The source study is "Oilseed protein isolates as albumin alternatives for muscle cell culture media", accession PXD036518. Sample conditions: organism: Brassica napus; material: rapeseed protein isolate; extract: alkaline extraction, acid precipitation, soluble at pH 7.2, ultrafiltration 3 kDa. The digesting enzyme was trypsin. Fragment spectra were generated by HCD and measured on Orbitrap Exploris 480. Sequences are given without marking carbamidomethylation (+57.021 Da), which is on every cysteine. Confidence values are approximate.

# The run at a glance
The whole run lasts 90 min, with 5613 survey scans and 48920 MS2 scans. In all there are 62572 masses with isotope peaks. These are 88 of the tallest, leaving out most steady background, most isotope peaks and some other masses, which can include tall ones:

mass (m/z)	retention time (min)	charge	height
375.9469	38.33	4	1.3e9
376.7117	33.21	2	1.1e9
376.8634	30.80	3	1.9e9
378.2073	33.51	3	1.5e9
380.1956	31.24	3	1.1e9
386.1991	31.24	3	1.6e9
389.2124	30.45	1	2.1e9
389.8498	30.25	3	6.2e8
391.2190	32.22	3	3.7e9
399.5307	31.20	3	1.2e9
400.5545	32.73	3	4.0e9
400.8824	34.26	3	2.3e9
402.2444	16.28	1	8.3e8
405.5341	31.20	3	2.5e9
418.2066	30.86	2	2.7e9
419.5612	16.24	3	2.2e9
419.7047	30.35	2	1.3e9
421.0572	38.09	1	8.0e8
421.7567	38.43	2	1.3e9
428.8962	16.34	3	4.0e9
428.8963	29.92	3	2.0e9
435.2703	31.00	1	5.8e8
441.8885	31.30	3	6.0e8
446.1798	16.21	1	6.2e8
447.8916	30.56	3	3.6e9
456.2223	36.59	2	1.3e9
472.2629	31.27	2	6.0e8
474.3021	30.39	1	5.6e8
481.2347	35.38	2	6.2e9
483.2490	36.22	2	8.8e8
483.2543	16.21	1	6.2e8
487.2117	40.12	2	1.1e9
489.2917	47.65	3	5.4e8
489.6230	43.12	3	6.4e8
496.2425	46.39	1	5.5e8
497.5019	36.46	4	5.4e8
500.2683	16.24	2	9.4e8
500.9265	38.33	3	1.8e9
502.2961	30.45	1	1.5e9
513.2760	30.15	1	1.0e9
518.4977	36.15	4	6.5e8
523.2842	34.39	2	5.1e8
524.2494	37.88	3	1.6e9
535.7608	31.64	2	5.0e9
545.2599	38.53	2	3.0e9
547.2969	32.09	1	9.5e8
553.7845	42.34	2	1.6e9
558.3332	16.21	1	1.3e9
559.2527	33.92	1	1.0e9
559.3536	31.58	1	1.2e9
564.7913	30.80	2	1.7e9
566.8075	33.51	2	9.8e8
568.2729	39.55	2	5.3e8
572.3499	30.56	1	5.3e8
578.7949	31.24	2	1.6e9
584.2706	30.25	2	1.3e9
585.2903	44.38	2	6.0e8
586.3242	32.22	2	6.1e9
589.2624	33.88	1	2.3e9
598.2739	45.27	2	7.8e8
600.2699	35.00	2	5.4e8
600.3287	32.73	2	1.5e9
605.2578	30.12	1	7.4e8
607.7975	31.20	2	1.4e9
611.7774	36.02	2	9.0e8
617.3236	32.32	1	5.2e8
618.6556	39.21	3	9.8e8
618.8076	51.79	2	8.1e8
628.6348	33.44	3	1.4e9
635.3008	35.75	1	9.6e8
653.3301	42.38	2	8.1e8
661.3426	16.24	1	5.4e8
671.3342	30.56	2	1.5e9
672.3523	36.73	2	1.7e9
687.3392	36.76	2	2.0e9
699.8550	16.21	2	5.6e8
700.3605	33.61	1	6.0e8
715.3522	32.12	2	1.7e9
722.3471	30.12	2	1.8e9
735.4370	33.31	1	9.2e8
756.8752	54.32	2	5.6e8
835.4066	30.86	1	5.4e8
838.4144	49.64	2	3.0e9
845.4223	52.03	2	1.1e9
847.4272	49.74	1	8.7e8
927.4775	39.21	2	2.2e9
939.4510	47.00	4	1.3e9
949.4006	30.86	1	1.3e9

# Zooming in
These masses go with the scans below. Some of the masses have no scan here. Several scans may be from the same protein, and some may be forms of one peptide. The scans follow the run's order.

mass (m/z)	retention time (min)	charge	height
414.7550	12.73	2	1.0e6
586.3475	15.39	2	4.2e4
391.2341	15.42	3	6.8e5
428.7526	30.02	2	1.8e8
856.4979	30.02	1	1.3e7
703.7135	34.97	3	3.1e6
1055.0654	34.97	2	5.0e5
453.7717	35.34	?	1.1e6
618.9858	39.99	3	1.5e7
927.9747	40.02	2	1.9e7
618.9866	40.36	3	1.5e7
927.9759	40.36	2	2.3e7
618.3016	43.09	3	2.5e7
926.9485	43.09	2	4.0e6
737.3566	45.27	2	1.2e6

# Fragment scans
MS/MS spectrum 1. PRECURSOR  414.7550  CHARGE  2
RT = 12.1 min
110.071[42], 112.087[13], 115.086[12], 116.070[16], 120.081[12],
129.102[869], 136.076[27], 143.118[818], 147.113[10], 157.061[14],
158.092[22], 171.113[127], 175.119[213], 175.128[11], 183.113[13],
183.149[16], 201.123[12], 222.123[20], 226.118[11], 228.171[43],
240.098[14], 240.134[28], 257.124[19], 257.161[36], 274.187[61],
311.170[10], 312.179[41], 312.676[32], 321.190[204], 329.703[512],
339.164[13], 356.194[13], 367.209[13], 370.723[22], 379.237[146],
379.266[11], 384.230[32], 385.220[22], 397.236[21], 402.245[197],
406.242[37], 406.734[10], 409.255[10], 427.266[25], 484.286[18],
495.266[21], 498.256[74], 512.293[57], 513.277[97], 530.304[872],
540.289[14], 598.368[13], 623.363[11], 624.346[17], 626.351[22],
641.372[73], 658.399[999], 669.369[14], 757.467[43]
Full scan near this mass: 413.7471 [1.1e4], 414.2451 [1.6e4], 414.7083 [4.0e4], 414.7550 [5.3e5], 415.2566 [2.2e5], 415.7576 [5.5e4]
Peak annotations:
y1+ +R 175.119
y2+ +V 274.187
y3+ +Q 402.245
y4+ +Q 530.304
y5+ +K 658.399
y5++ 329.703
y6+ +V 757.467
y6++ 379.237
b2+ +AV 171.113
b4+ +KQ 427.266
y1-NH3+ 158.092
y2-NH3+ 257.161
y3-NH3+ 385.220
y4-H2O+ 512.293
y4-NH3+ 513.277
y5-NH3+ 641.372
y5-NH3++ 321.190
y6-NH3++ 370.723
b4-H2O+ 409.255
a2+ 143.118
parent-NH3++ 406.242
int. VK 228.171
int. QQ 257.124
int. QQV 356.194
int. VKQQ 484.286
R-NH3 immonium 112.087
Top hit: AVKQQVR
Estimated confidence: very high

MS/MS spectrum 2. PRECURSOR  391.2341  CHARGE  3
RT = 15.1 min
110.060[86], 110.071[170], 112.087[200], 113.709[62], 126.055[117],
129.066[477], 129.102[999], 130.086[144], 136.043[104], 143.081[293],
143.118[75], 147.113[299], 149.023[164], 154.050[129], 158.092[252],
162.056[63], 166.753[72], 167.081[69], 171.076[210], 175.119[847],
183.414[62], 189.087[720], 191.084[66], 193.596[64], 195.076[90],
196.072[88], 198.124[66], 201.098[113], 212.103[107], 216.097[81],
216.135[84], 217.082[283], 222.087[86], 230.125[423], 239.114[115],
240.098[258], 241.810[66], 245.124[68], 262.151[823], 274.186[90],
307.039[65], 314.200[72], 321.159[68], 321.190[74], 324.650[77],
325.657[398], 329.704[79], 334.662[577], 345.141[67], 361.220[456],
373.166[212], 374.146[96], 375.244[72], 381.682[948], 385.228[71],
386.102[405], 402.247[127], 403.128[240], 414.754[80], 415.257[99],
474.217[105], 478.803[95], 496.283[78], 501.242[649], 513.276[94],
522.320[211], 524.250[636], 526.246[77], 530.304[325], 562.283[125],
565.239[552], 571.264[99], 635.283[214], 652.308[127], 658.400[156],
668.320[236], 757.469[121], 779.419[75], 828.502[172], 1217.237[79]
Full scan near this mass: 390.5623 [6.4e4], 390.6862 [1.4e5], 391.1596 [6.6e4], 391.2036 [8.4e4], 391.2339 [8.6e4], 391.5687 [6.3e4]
Compared with scan 1, this peptide measures about 343.19 Da heavier. Shared peaks include scan 1's y1+, y2+, y3+, y4+, y5+, y5++ and y6+.
Peak annotations:
y1+ +R 175.119
y2+ +V 274.186
y3+ +Q 402.247
y4+ +Q 530.304
y5+ +K 658.400
y5++ 329.704
y6+ +V 757.469
y7+ +A 828.502
y7++ 414.754
y8++ +K 478.803
y9++ +S 522.320
b2+ +GA 129.066
b3+ +S 216.097
y1-NH3+ 158.092
y4-NH3+ 513.276
y5-NH3++ 321.190
b6-H2O+ 496.283
parent-H2O+++ 385.228
R-NH3 immonium 112.087
Top hit: GASKAVKQQVR
Estimated confidence: very high

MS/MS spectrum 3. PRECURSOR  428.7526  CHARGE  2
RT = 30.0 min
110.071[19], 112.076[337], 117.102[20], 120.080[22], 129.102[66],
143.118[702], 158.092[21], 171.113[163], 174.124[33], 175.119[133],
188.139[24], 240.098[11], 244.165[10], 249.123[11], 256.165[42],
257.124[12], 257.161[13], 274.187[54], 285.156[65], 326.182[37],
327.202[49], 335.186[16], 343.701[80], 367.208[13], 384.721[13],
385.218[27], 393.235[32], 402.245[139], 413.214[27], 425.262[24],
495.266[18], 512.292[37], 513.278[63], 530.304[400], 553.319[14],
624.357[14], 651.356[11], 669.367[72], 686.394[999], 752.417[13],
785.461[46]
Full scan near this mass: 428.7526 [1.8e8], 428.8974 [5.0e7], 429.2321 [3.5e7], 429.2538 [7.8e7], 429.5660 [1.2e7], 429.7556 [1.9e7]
Relative to scan 1, this peptide measures about 28.00 Da heavier. Shared peaks include that scan's b2+, y1+, y2+, y3+ and y4+. Shifted by that mass, divided by the ion's charge: scan 1's y5+ to 686.394, y5++ to 343.701, y6+ to 785.461, y6++ to 393.235.
Peak annotations:
y1+ +R 175.119
y2+ +V 274.187
y3+ +Q 402.245
y4+ +Q 530.304
y5+ +K[Formyl] 686.394
y5++ 343.701
y6+ +V 785.461
y6++ 393.235
b2+ +AV 171.113
b3+ +K[Formyl] 327.202
y1-NH3+ 158.092
y2-NH3+ 257.161
y3-NH3+ 385.218
y4-H2O+ 512.292
y4-NH3+ 513.278
y5-NH3+ 669.367
y5-NH3++ 335.186
y6-NH3++ 384.721
a2+ 143.118
int. VK[Formyl] 256.165
int. QQ 257.124
int. K[Formyl]Q 285.156
int. K[Formyl]QQ 413.214
Top hit: AVK[Formyl]QQVR
Estimated confidence: high

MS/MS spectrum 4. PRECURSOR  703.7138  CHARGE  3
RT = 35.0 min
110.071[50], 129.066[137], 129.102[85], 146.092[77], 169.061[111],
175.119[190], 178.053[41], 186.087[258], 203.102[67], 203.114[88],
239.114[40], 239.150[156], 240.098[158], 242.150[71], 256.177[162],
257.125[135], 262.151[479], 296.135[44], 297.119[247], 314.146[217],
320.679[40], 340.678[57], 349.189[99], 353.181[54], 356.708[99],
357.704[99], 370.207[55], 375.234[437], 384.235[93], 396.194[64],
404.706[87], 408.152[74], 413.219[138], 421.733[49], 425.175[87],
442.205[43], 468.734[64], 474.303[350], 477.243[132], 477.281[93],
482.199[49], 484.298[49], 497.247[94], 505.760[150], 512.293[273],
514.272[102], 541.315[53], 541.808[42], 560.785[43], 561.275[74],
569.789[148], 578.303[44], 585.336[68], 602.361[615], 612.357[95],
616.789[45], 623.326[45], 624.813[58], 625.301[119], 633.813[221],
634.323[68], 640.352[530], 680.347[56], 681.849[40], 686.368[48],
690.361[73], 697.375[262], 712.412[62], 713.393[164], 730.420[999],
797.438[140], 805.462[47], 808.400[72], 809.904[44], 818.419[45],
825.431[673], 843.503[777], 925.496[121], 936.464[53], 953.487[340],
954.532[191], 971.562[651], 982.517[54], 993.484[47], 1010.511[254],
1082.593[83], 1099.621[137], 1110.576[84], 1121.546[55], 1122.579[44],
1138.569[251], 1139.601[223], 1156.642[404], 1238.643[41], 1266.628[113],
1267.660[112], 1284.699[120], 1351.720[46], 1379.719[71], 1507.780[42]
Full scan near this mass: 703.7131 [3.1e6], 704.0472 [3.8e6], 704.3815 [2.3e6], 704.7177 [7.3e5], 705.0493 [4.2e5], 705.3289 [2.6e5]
Peak annotations:
y1+ +R 175.119
y2+ +S 262.151
y3+ +I 375.234
y4+ +V 474.303
y5+ +Q 602.361
y6+ +Q 730.420
y7+ +L 843.503
y8+ +Q 971.562
y9+ +Q 1099.621
y10+ +G 1156.642
y11+ +Q 1284.699
b2+ +VR 256.177
b3+ +Q 384.235
b4+ +Q 512.293
b5+ +Q 640.352
b5++ 320.679
b6+ +G 697.375
b6++ 349.189
b7+ +Q 825.431
b7++ 413.219
b8+ +Q 953.487
b9+ +G 1010.511
b9++ 505.760
b10+ +Q 1138.569
b10++ 569.789
b11+ +Q 1266.628
b11++ 633.813
b12+ +L 1379.719
b12++ 690.361
b13+ +Q 1507.780
b14++ +Q 818.419
y5-NH3+ 585.336
y6-H2O+ 712.412
y6-NH3+ 713.393
y6-H2O++ 356.708
y8-NH3+ 954.532
y8-H2O++ 477.281
y9-NH3+ 1082.593
b2-NH3+ 239.150
b5-NH3+ 623.326
b6-NH3+ 680.347
b6-NH3++ 340.678
b7-NH3+ 808.400
b7-NH3++ 404.706
b8-NH3+ 936.464
b8-NH3++ 468.734
b9-NH3+ 993.484
b9-NH3++ 497.247
b10-NH3+ 1121.546
b10-H2O++ 560.785
b10-NH3++ 561.275
b11-H2O++ 624.813
b11-NH3++ 625.301
b12-NH3++ 681.849
b14-NH3++ 809.904
a4+ 484.298
a5+ 612.357
a7+ 797.438
a8+ 925.496
a9+ 982.517
a10+ 1110.576
a12+ 1351.720
int. QG 186.087
int. QL 242.150
int. QQ 257.125
int. QQG 314.146
int. QQL 370.207
int. QQQG 442.205
Top hit: VRQQQGQQGQQLQQVISR
Estimated confidence: very high

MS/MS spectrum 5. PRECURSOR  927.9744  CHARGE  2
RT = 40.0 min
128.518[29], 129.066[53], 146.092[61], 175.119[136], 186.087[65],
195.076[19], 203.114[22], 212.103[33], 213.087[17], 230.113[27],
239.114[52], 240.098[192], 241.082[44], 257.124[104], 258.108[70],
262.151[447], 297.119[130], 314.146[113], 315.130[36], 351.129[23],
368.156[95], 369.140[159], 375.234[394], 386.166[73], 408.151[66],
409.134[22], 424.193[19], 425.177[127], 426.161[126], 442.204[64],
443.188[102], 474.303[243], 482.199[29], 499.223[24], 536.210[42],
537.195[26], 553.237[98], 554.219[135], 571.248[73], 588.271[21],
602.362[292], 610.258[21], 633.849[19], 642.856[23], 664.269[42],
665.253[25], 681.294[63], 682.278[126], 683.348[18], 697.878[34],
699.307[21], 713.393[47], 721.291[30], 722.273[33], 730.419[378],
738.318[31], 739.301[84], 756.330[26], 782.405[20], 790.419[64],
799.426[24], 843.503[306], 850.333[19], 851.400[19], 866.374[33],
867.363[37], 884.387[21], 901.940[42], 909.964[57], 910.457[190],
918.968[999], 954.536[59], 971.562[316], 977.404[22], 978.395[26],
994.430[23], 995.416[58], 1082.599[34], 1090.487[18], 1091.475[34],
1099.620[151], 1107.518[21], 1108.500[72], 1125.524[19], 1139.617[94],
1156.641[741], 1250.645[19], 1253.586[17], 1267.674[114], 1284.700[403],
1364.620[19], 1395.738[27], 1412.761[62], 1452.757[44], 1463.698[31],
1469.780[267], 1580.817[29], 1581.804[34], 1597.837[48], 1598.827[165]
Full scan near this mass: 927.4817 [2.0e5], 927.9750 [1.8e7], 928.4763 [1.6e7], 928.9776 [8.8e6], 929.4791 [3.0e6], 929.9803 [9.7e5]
Relative to scan 4, this peptide measures about 254.19 Da lighter. The peaks in common include scan 4's y4+, y5+, y6+, y7+, y8+, y9+, y10+ and y11+. Shifted by that mass: that scan's b4+ to 258.108 (b2+ here), b5+ to 386.166 (b3+ here), b6+ to 443.188 (b4+ here), b7+ to 571.248 (b5+ here), b8+ to 699.307 (b6+ here).
Peak annotations:
y1+ +R 175.119
y2+ +S 262.151
y3+ +I 375.234
y4+ +V 474.303
y5+ +Q 602.362
y6+ +Q 730.419
y7+ +L 843.503
y8+ +Q 971.562
y9+ +Q 1099.620
y10+ +G 1156.641
y11+ +Q 1284.700
y11++ 642.856
y12+ +Q 1412.761
y13+ +G 1469.780
y14+ +Q 1597.837
y14++ 799.426
b2+ +QQ[Deamidated] 258.108
b3+ +Q 386.166
b4+ +G 443.188
b5+ +Q 571.248
b6+ +Q 699.307
b7+ +G 756.330
b8+ +Q 884.387
b10+ +QL 1125.524
b11+ +Q 1253.586
y6-NH3+ 713.393
y8-NH3+ 954.536
y9-NH3+ 1082.599
y10-NH3+ 1139.617
y11-NH3+ 1267.674
y11-H2O++ 633.849
y12-NH3+ 1395.738
y12-H2O++ 697.878
y13-NH3+ 1452.757
y14-NH3+ 1580.817
y14-H2O++ 790.419
b2-H2O+ 240.098
b2-NH3+ 241.082
b3-H2O+ 368.156
b3-NH3+ 369.140
b4-H2O+ 425.177
b4-NH3+ 426.161
b5-H2O+ 553.237
b5-NH3+ 554.219
b6-H2O+ 681.294
b6-NH3+ 682.278
b7-H2O+ 738.318
b7-NH3+ 739.301
b8-H2O+ 866.374
b8-NH3+ 867.363
b9-H2O+ 994.430
b9-NH3+ 995.416
b10-H2O+ 1107.518
b10-NH3+ 1108.500
b12-NH3+ 1364.620
b13-NH3+ 1463.698
a2+ 230.113
parent-H2O++ 918.968
int. QG 186.087
int. QQ 257.124
int. QGQ 314.146
int. Q[Deamidated]QG 315.130
int. QGQQ 442.204
Top hit: QQ[Deamidated]QGQQGQQLQQVISR
Estimated confidence: low
Alternatives: QQQ[Deamidated]GQQGQQLQQVISR (very low)
Localization is not certain.

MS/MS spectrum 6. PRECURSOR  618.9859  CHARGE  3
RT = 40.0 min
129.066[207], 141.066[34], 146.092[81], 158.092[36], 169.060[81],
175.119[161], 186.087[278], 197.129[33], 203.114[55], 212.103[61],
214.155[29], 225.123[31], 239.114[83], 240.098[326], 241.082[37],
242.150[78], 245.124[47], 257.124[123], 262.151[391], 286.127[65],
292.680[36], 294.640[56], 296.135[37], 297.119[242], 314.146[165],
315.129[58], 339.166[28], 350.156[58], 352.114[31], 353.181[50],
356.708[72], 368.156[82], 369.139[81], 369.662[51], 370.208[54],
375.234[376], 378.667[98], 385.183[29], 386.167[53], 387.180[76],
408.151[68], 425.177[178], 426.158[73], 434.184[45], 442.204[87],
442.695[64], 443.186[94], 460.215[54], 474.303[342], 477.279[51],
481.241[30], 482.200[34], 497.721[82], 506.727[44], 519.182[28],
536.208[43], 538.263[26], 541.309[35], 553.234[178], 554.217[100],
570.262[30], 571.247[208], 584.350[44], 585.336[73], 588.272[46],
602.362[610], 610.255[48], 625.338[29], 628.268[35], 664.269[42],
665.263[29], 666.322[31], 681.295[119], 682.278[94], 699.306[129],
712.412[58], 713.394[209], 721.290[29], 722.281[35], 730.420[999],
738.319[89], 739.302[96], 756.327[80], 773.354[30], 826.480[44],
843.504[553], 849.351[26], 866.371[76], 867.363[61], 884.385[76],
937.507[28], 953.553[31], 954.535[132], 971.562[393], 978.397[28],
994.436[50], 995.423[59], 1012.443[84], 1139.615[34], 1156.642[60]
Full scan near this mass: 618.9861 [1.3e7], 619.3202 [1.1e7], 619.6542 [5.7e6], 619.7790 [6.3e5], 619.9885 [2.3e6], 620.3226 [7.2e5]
Compared with scan 4, the neutral mass is about 254.18 Da lighter. Shared peaks include scan 4's y2+, y3+, y4+, y5+, y6+, y7+, y8+ and y10+. Moved by the same mass: scan 4's b5+ to 386.167 (b3+ here), b6+ to 443.186 (b4+ here), b7+ to 571.247 (b5+ here), b8+ to 699.306 (b6+ here), b9+ to 756.327 (b7+ here).
Peak annotations:
y1+ +R 175.119
y2+ +S 262.151
y3+ +I 375.234
y4+ +V 474.303
y5+ +Q 602.362
y6+ +Q 730.420
y7+ +L 843.504
y8+ +Q 971.562
y10+ +GQ 1156.642
b2+ +QQ 257.124
b3+ +Q[Deamidated] 386.167
b4+ +G 443.186
b5+ +Q 571.247
b6+ +Q 699.306
b7+ +G 756.327
b8+ +Q 884.385
b9+ +Q 1012.443
y1-NH3+ 158.092
y2-NH3+ 245.124
y5-H2O+ 584.350
y5-NH3+ 585.336
y5-H2O++ 292.680
y6-H2O+ 712.412
y6-NH3+ 713.394
y6-H2O++ 356.708
y7-NH3+ 826.480
y8-H2O+ 953.553
y8-NH3+ 954.535
y8-H2O++ 477.279
y9-H2O++ 541.309
y10-NH3+ 1139.615
b2-H2O+ 239.114
b2-NH3+ 240.098
b3-H2O+ 368.156
b3-NH3+ 369.139
b4-H2O+ 425.177
b4-NH3+ 426.158
b5-H2O+ 553.234
b5-NH3+ 554.217
b6-H2O+ 681.295
b6-NH3+ 682.278
b7-H2O+ 738.319
b7-NH3+ 739.302
b8-H2O+ 866.371
b8-NH3+ 867.363
b9-H2O+ 994.436
b9-NH3+ 995.423
int. GQ 186.087
int. QL-CO 214.155
int. QL 242.150
int. GQQ 314.146
int. QQ[Deamidated]G 315.129
int. QQL 370.208
int. QQGQ 442.204
Top hit: QQQ[Deamidated]GQQGQQLQQVISR
Estimated confidence: high

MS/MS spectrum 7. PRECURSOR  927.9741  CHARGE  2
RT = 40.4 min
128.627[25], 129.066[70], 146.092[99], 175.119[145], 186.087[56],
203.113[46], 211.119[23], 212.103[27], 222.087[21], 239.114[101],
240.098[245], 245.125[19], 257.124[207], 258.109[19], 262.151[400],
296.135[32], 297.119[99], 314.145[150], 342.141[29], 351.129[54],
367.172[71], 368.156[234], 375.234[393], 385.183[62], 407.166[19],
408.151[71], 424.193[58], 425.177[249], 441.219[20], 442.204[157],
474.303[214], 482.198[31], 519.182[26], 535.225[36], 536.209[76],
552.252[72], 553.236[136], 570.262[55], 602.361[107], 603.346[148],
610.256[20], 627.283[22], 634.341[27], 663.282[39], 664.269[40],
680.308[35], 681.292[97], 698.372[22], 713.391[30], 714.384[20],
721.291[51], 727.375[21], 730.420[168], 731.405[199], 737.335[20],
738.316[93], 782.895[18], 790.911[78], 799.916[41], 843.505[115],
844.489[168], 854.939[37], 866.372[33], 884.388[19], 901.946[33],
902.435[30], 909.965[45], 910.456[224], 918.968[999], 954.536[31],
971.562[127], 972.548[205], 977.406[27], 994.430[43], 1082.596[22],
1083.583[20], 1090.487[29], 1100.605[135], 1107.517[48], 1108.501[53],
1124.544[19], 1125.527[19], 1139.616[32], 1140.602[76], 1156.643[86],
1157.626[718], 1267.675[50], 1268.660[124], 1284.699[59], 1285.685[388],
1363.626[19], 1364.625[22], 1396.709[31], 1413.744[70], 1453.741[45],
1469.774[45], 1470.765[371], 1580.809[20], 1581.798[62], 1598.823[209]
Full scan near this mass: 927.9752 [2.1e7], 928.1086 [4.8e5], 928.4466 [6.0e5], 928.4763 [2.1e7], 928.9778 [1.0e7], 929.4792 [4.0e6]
The same neutral mass as scan 6, at another charge and at about the same time. A modification may sit on another residue here, which would move the fragments between the two sites. The peaks in common include that scan's y1+, y2+, y3+, y4+, y5+, y6+, y7+ and y8+.
Peak annotations:
y1+ +R 175.119
y2+ +S 262.151
y3+ +I 375.234
y4+ +V 474.303
y5+ +Q 602.361
y6+ +Q 730.420
y7+ +L 843.505
y8+ +Q 971.562
y9+ +Q[Deamidated] 1100.605
y10+ +G 1157.626
y11+ +Q 1285.685
y12+ +Q 1413.744
y13+ +G 1470.765
y14+ +Q 1598.823
y14++ 799.916
b2+ +QQ 257.124
b3+ +Q 385.183
b4+ +G 442.204
b5+ +Q 570.262
b8+ +QGQ[Deamidated] 884.388
b10+ +QL 1125.527
y2-NH3+ 245.125
y6-NH3+ 713.391
y8-NH3+ 954.536
y9-H2O+ 1082.596
y9-NH3+ 1083.583
y10-H2O+ 1139.616
y10-NH3+ 1140.602
y11-H2O+ 1267.675
y11-NH3+ 1268.660
y11-H2O++ 634.341
y12-NH3+ 1396.709
y12-H2O++ 698.372
y13-NH3+ 1453.741
y13-NH3++ 727.375
y14-H2O+ 1580.809
y14-NH3+ 1581.798
y14-H2O++ 790.911
y15-H2O++ 854.939
b2-H2O+ 239.114
b2-NH3+ 240.098
b3-H2O+ 367.172
b3-NH3+ 368.156
b4-H2O+ 424.193
b4-NH3+ 425.177
b5-H2O+ 552.252
b5-NH3+ 553.236
b6-H2O+ 680.308
b6-NH3+ 681.292
b7-H2O+ 737.335
b7-NH3+ 738.316
b8-H2O+ 866.372
b9-H2O+ 994.430
b10-H2O+ 1107.517
b10-NH3+ 1108.501
b12-H2O+ 1363.626
b12-NH3+ 1364.625
parent-H2O++ 918.968
int. QG 186.087
int. Q[Deamidated]Q 258.109
int. QQG 314.145
Top hit: QQQGQQGQ[Deamidated]QLQQVISR
Estimated confidence: moderate
Alternatives: QQQGQQGQQLQQ[Deamidated]VISR (very low); QQQGQQGQQ[Deamidated]LQQVISR (very low)
Localization is not certain.

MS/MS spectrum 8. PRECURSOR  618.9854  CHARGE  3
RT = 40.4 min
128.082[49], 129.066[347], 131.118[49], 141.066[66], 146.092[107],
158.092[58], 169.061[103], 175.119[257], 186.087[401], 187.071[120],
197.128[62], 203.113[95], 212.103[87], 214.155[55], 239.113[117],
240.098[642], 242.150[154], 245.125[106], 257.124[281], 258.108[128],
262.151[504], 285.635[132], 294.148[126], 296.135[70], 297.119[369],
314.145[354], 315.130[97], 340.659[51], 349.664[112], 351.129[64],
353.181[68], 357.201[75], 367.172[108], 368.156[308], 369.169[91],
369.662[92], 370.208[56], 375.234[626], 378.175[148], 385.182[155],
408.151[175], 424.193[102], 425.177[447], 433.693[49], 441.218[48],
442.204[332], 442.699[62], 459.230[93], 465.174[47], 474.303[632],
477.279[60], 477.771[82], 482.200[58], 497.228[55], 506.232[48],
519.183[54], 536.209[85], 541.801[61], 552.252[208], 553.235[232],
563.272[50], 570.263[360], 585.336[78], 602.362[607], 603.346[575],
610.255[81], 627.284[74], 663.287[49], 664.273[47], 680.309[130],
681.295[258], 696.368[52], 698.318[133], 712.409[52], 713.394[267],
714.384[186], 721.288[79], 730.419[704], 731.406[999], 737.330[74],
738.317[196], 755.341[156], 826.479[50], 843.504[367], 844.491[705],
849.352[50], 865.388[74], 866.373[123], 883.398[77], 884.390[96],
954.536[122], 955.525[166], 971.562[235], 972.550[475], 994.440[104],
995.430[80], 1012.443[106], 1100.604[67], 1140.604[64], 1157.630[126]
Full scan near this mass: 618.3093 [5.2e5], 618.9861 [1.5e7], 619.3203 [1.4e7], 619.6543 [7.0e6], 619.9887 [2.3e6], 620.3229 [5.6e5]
The same precursor as scan 6 and at about the same time. A modification may sit on another residue here, which would move the fragments between the two sites. Shared peaks include that scan's b9+, y1+, y2+, y3+, y4+, y5+, y6+ and y7+.
Peak annotations:
y1+ +R 175.119
y2+ +S 262.151
y3+ +I 375.234
y4+ +V 474.303
y5+ +Q 602.362
y6+ +Q 730.419
y7+ +L 843.504
y8+ +Q[Deamidated] 972.550
y9+ +Q 1100.604
y10+ +G 1157.630
b2+ +QQ 257.124
b3+ +Q 385.182
b4+ +G 442.204
b5+ +Q 570.263
b6+ +Q 698.318
b7+ +G 755.341
b8+ +Q 883.398
b9+ +Q[Deamidated] 1012.443
y1-NH3+ 158.092
y2-NH3+ 245.125
y5-NH3+ 585.336
y6-H2O+ 712.409
y6-NH3+ 713.394
y6-NH3++ 357.201
y7-NH3+ 826.479
y8-H2O+ 954.536
y8-NH3+ 955.525
y8-H2O++ 477.771
y9-H2O++ 541.801
y10-NH3+ 1140.604
b2-H2O+ 239.113
b2-NH3+ 240.098
b3-H2O+ 367.172
b3-NH3+ 368.156
b4-H2O+ 424.193
b4-NH3+ 425.177
b5-H2O+ 552.252
b5-NH3+ 553.235
b6-H2O+ 680.309
b6-NH3+ 681.295
b7-H2O+ 737.330
b7-NH3+ 738.317
b8-H2O+ 865.388
b8-NH3+ 866.373
b9-H2O+ 994.440
int. QG 186.087
int. LQ-CO 214.155
int. LQ 242.150
int. QQ[Deamidated] 258.108
int. QQG 314.145
int. GQQ[Deamidated] 315.130
int. LQQ 370.208
Top hit: QQQGQQGQQ[Deamidated]LQQVISR
Estimated confidence: moderate
Alternatives: QQQGQQGQ[Deamidated]QLQQVISR (very low)
Localization is not certain.

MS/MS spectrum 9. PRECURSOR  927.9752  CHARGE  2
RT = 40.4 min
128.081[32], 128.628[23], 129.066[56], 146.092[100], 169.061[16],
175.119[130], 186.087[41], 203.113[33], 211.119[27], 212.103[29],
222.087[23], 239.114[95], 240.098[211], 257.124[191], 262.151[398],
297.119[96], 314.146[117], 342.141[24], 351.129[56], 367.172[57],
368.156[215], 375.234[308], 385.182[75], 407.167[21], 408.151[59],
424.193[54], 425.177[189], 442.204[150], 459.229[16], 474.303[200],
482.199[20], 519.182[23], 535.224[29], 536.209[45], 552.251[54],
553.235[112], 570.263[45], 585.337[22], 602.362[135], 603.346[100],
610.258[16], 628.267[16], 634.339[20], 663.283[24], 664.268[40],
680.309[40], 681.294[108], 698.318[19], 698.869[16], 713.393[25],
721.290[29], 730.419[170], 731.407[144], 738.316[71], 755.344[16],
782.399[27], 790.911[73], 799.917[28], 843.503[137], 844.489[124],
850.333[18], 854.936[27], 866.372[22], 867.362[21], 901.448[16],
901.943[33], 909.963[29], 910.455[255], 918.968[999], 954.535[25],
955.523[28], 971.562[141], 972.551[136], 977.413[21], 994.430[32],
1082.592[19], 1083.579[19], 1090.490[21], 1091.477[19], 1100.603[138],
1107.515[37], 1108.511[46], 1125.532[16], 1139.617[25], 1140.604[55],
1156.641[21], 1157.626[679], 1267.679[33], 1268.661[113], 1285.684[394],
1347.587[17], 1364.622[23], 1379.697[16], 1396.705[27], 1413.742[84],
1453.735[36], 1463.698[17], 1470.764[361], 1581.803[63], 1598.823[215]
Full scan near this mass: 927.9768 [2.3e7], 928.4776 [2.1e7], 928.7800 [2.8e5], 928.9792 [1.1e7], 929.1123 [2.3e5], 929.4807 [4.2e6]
The same neutral mass as scan 6, in a different charge state and at about the same time. A modification may sit on another residue here, which would move the fragments between the two sites. Shared peaks include that scan's y1+, y2+, y3+, y4+, y5+, y6+, y7+ and y8+.
Peak annotations:
y1+ +R 175.119
y2+ +S 262.151
y3+ +I 375.234
y4+ +V 474.303
y5+ +Q 602.362
y6+ +Q 730.419
y7+ +L 843.503
y8+ +Q 971.562
y9+ +Q[Deamidated] 1100.603
y10+ +G 1157.626
y11+ +Q 1285.684
y12+ +Q 1413.742
y13+ +G 1470.764
y14+ +Q 1598.823
y14++ 799.917
b2+ +QQ 257.124
b3+ +Q 385.182
b4+ +G 442.204
b5+ +Q 570.263
b6+ +Q 698.318
b7+ +G 755.344
b10+ +Q[Deamidated]QL 1125.532
y5-NH3+ 585.337
y6-NH3+ 713.393
y8-NH3+ 954.535
y9-H2O+ 1082.592
y9-NH3+ 1083.579
y10-H2O+ 1139.617
y10-NH3+ 1140.604
y11-H2O+ 1267.679
y11-NH3+ 1268.661
y11-H2O++ 634.339
y12-NH3+ 1396.705
y12-NH3++ 698.869
y13-NH3+ 1453.735
y14-NH3+ 1581.803
y14-H2O++ 790.911
y15-H2O++ 854.936
b2-H2O+ 239.114
b2-NH3+ 240.098
b3-H2O+ 367.172
b3-NH3+ 368.156
b4-H2O+ 424.193
b4-NH3+ 425.177
b5-H2O+ 552.251
b5-NH3+ 553.235
b6-H2O+ 680.309
b6-NH3+ 681.294
b7-NH3+ 738.316
b8-H2O+ 866.372
b8-NH3+ 867.362
b9-H2O+ 994.430
b10-H2O+ 1107.515
b12-NH3+ 1364.622
b13-NH3+ 1463.698
parent-H2O++ 918.968
int. QG 186.087
int. QQG 314.146
b10-H2O+ M+1 1108.511
Top hit: QQQGQQGQ[Deamidated]QLQQVISR
Estimated confidence: moderate
Alternatives: QQQGQQGQQ[Deamidated]LQQVISR (very low)
Localization is not certain.

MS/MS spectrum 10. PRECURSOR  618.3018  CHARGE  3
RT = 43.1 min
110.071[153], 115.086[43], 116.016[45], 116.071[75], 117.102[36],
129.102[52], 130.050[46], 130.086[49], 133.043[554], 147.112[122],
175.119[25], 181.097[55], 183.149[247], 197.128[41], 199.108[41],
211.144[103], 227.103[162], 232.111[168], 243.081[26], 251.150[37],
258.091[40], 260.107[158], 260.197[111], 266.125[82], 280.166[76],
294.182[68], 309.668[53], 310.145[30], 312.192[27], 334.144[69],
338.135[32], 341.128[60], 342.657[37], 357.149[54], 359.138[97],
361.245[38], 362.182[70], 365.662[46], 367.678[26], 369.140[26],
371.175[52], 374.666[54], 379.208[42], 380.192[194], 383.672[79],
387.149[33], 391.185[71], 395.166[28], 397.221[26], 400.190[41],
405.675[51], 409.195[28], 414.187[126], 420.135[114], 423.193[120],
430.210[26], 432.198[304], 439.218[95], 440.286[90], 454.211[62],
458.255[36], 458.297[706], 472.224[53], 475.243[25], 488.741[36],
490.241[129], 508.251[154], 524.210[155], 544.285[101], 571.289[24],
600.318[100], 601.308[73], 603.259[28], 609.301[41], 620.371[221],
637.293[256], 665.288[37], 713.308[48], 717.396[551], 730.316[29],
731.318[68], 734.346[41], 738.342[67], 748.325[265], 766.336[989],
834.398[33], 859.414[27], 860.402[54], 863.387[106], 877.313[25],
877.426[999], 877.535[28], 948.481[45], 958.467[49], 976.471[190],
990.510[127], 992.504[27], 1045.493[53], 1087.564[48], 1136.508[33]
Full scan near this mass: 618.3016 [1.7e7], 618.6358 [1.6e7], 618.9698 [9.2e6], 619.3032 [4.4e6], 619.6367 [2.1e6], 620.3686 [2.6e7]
Peak annotations:
y1+ +K 147.112
y2+ +L 260.197
y3+ +T 361.245
y4+ +P 458.297
y5++ +C 309.668
y6+ +V 717.396
y7+ +C 877.426
y7++ 439.218
y8+ +L 990.510
y9+ +P 1087.564
y9++ 544.285
b3+ +ELH 380.192
b4+ +Q 508.251
b5+ +E 637.293
b6+ +E 766.336
b6++ 383.672
b7+ +P 863.387
b7++ 432.198
b8+ +L 976.471
b8++ 488.741
b9+ +C 1136.508
y1-H2O+ 129.102
y1-NH3+ 130.086
y4-H2O+ 440.286
y5-H2O+ 600.318
y7-H2O+ 859.414
y7-NH3+ 860.402
y7-H2O++ 430.210
b3-H2O+ 362.182
b4-H2O+ 490.241
b5-H2O++ 310.145
b6-H2O+ 748.325
b6-H2O++ 374.666
b7-H2O++ 423.193
b8-H2O+ 958.467
a5+ 609.301
a6+ 738.342
a8+ 948.481
int. PT-H2O 181.097
int. PL-CO 183.149
int. PT 199.108
int. PL 211.144
int. EP 227.103
int. CV-CO 232.111
int. LH 251.150
int. CP 258.091
int. CV 260.107
int. HQ 266.125
int. PTL-H2O 294.182
int. PTL 312.192
int. CPT-H2O 341.128
int. CPT 359.138
int. QEE-H2O 369.140
int. PLC 371.175
int. LHQ 379.208
int. QEE 387.149
int. HQE 395.166
int. CVC 420.135
int. CPTL 472.224
int. HQEE 524.210
H immonium 110.071
C(cam) immonium 133.043
Top hit: ELHQEEPLCVCPTLK
Estimated confidence: very high

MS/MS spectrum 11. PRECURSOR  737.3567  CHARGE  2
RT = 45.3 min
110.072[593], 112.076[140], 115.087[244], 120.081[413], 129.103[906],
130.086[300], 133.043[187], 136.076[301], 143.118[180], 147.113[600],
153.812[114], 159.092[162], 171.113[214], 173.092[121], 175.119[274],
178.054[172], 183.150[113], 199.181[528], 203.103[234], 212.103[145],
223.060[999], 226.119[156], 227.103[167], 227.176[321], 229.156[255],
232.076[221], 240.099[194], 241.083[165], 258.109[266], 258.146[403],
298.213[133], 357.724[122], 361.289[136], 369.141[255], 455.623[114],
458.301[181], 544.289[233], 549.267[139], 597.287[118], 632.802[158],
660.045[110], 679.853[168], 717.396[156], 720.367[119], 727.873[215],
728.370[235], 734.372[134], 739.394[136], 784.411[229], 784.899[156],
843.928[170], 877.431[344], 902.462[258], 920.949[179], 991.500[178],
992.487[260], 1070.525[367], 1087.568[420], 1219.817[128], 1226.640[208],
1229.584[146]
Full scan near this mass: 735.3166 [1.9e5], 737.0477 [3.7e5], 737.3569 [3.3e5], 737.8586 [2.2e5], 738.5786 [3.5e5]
Relative to scan 10, the neutral mass is about 379.18 Da lighter. Recurring here: that scan's y1+, y4+, y6+, y7+, y9+ and y9++. Moved by the same mass: that scan's b5+ to 258.109 (b2+ here), b8+ to 597.287 (b5+ here).
Peak annotations:
y1+ +K 147.113
y4+ +PTL 458.301
y6+ +VC 717.396
y7+ +C 877.431
y9+ +PL 1087.568
y9++ 544.289
b2+ +QE 258.109
b5+ +EPL 597.287
y1-H2O+ 129.103
y1-NH3+ 130.086
y9-NH3+ 1070.525
b2-H2O+ 240.099
b2-NH3+ 241.083
b3-H2O+ 369.141
C(cam) immonium 133.043
Top hit: QEEPLCVCPTLK
Estimated confidence: very high

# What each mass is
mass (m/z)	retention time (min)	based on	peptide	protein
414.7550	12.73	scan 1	AVKQQVR	NAP1 (or a close relative)
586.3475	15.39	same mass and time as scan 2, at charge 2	GASKAVKQQVR	NAP1
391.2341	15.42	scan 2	GASKAVKQQVR	NAP1
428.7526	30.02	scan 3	AVK[Formyl]QQVR	NAP1 (or a close relative)
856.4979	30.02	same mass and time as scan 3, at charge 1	AVK[Formyl]QQVR	NAP1 (or a close relative)
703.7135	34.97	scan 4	VRQQQGQQGQQLQQVISR	NAP1 (or a close relative)
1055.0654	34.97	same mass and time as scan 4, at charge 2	VRQQQGQQGQQLQQVISR	NAP1 (or a close relative)
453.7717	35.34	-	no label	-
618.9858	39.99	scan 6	QQQ[Deamidated]GQQGQQLQQVISR	NAP1 (or a close relative)
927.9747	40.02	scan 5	QQ[Deamidated]QGQQGQQLQQVISR (site uncertain)	NAP1 (or a close relative)
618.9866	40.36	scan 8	QQQGQQGQQ[Deamidated]LQQVISR (site uncertain)	NAP1 (or a close relative)
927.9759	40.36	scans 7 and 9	QQQGQQGQ[Deamidated]QLQQVISR (site uncertain)	NAP1 (or a close relative)
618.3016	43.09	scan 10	ELHQEEPLCVCPTLK	NAP1 (or a close relative)
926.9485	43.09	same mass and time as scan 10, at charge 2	ELHQEEPLCVCPTLK	NAP1 (or a close relative)
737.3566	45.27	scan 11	QEEPLCVCPTLK	NAP1 (or a close relative)

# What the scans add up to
- Scans 1, 2, 3, 4, 5, 6, 7, 8, 9, 10 and 11: 6 peptides of Napin (NAP1, P17333). These scans cover residues 108-149 of its 180 residues. 5 of the peptides could also come from a close relative.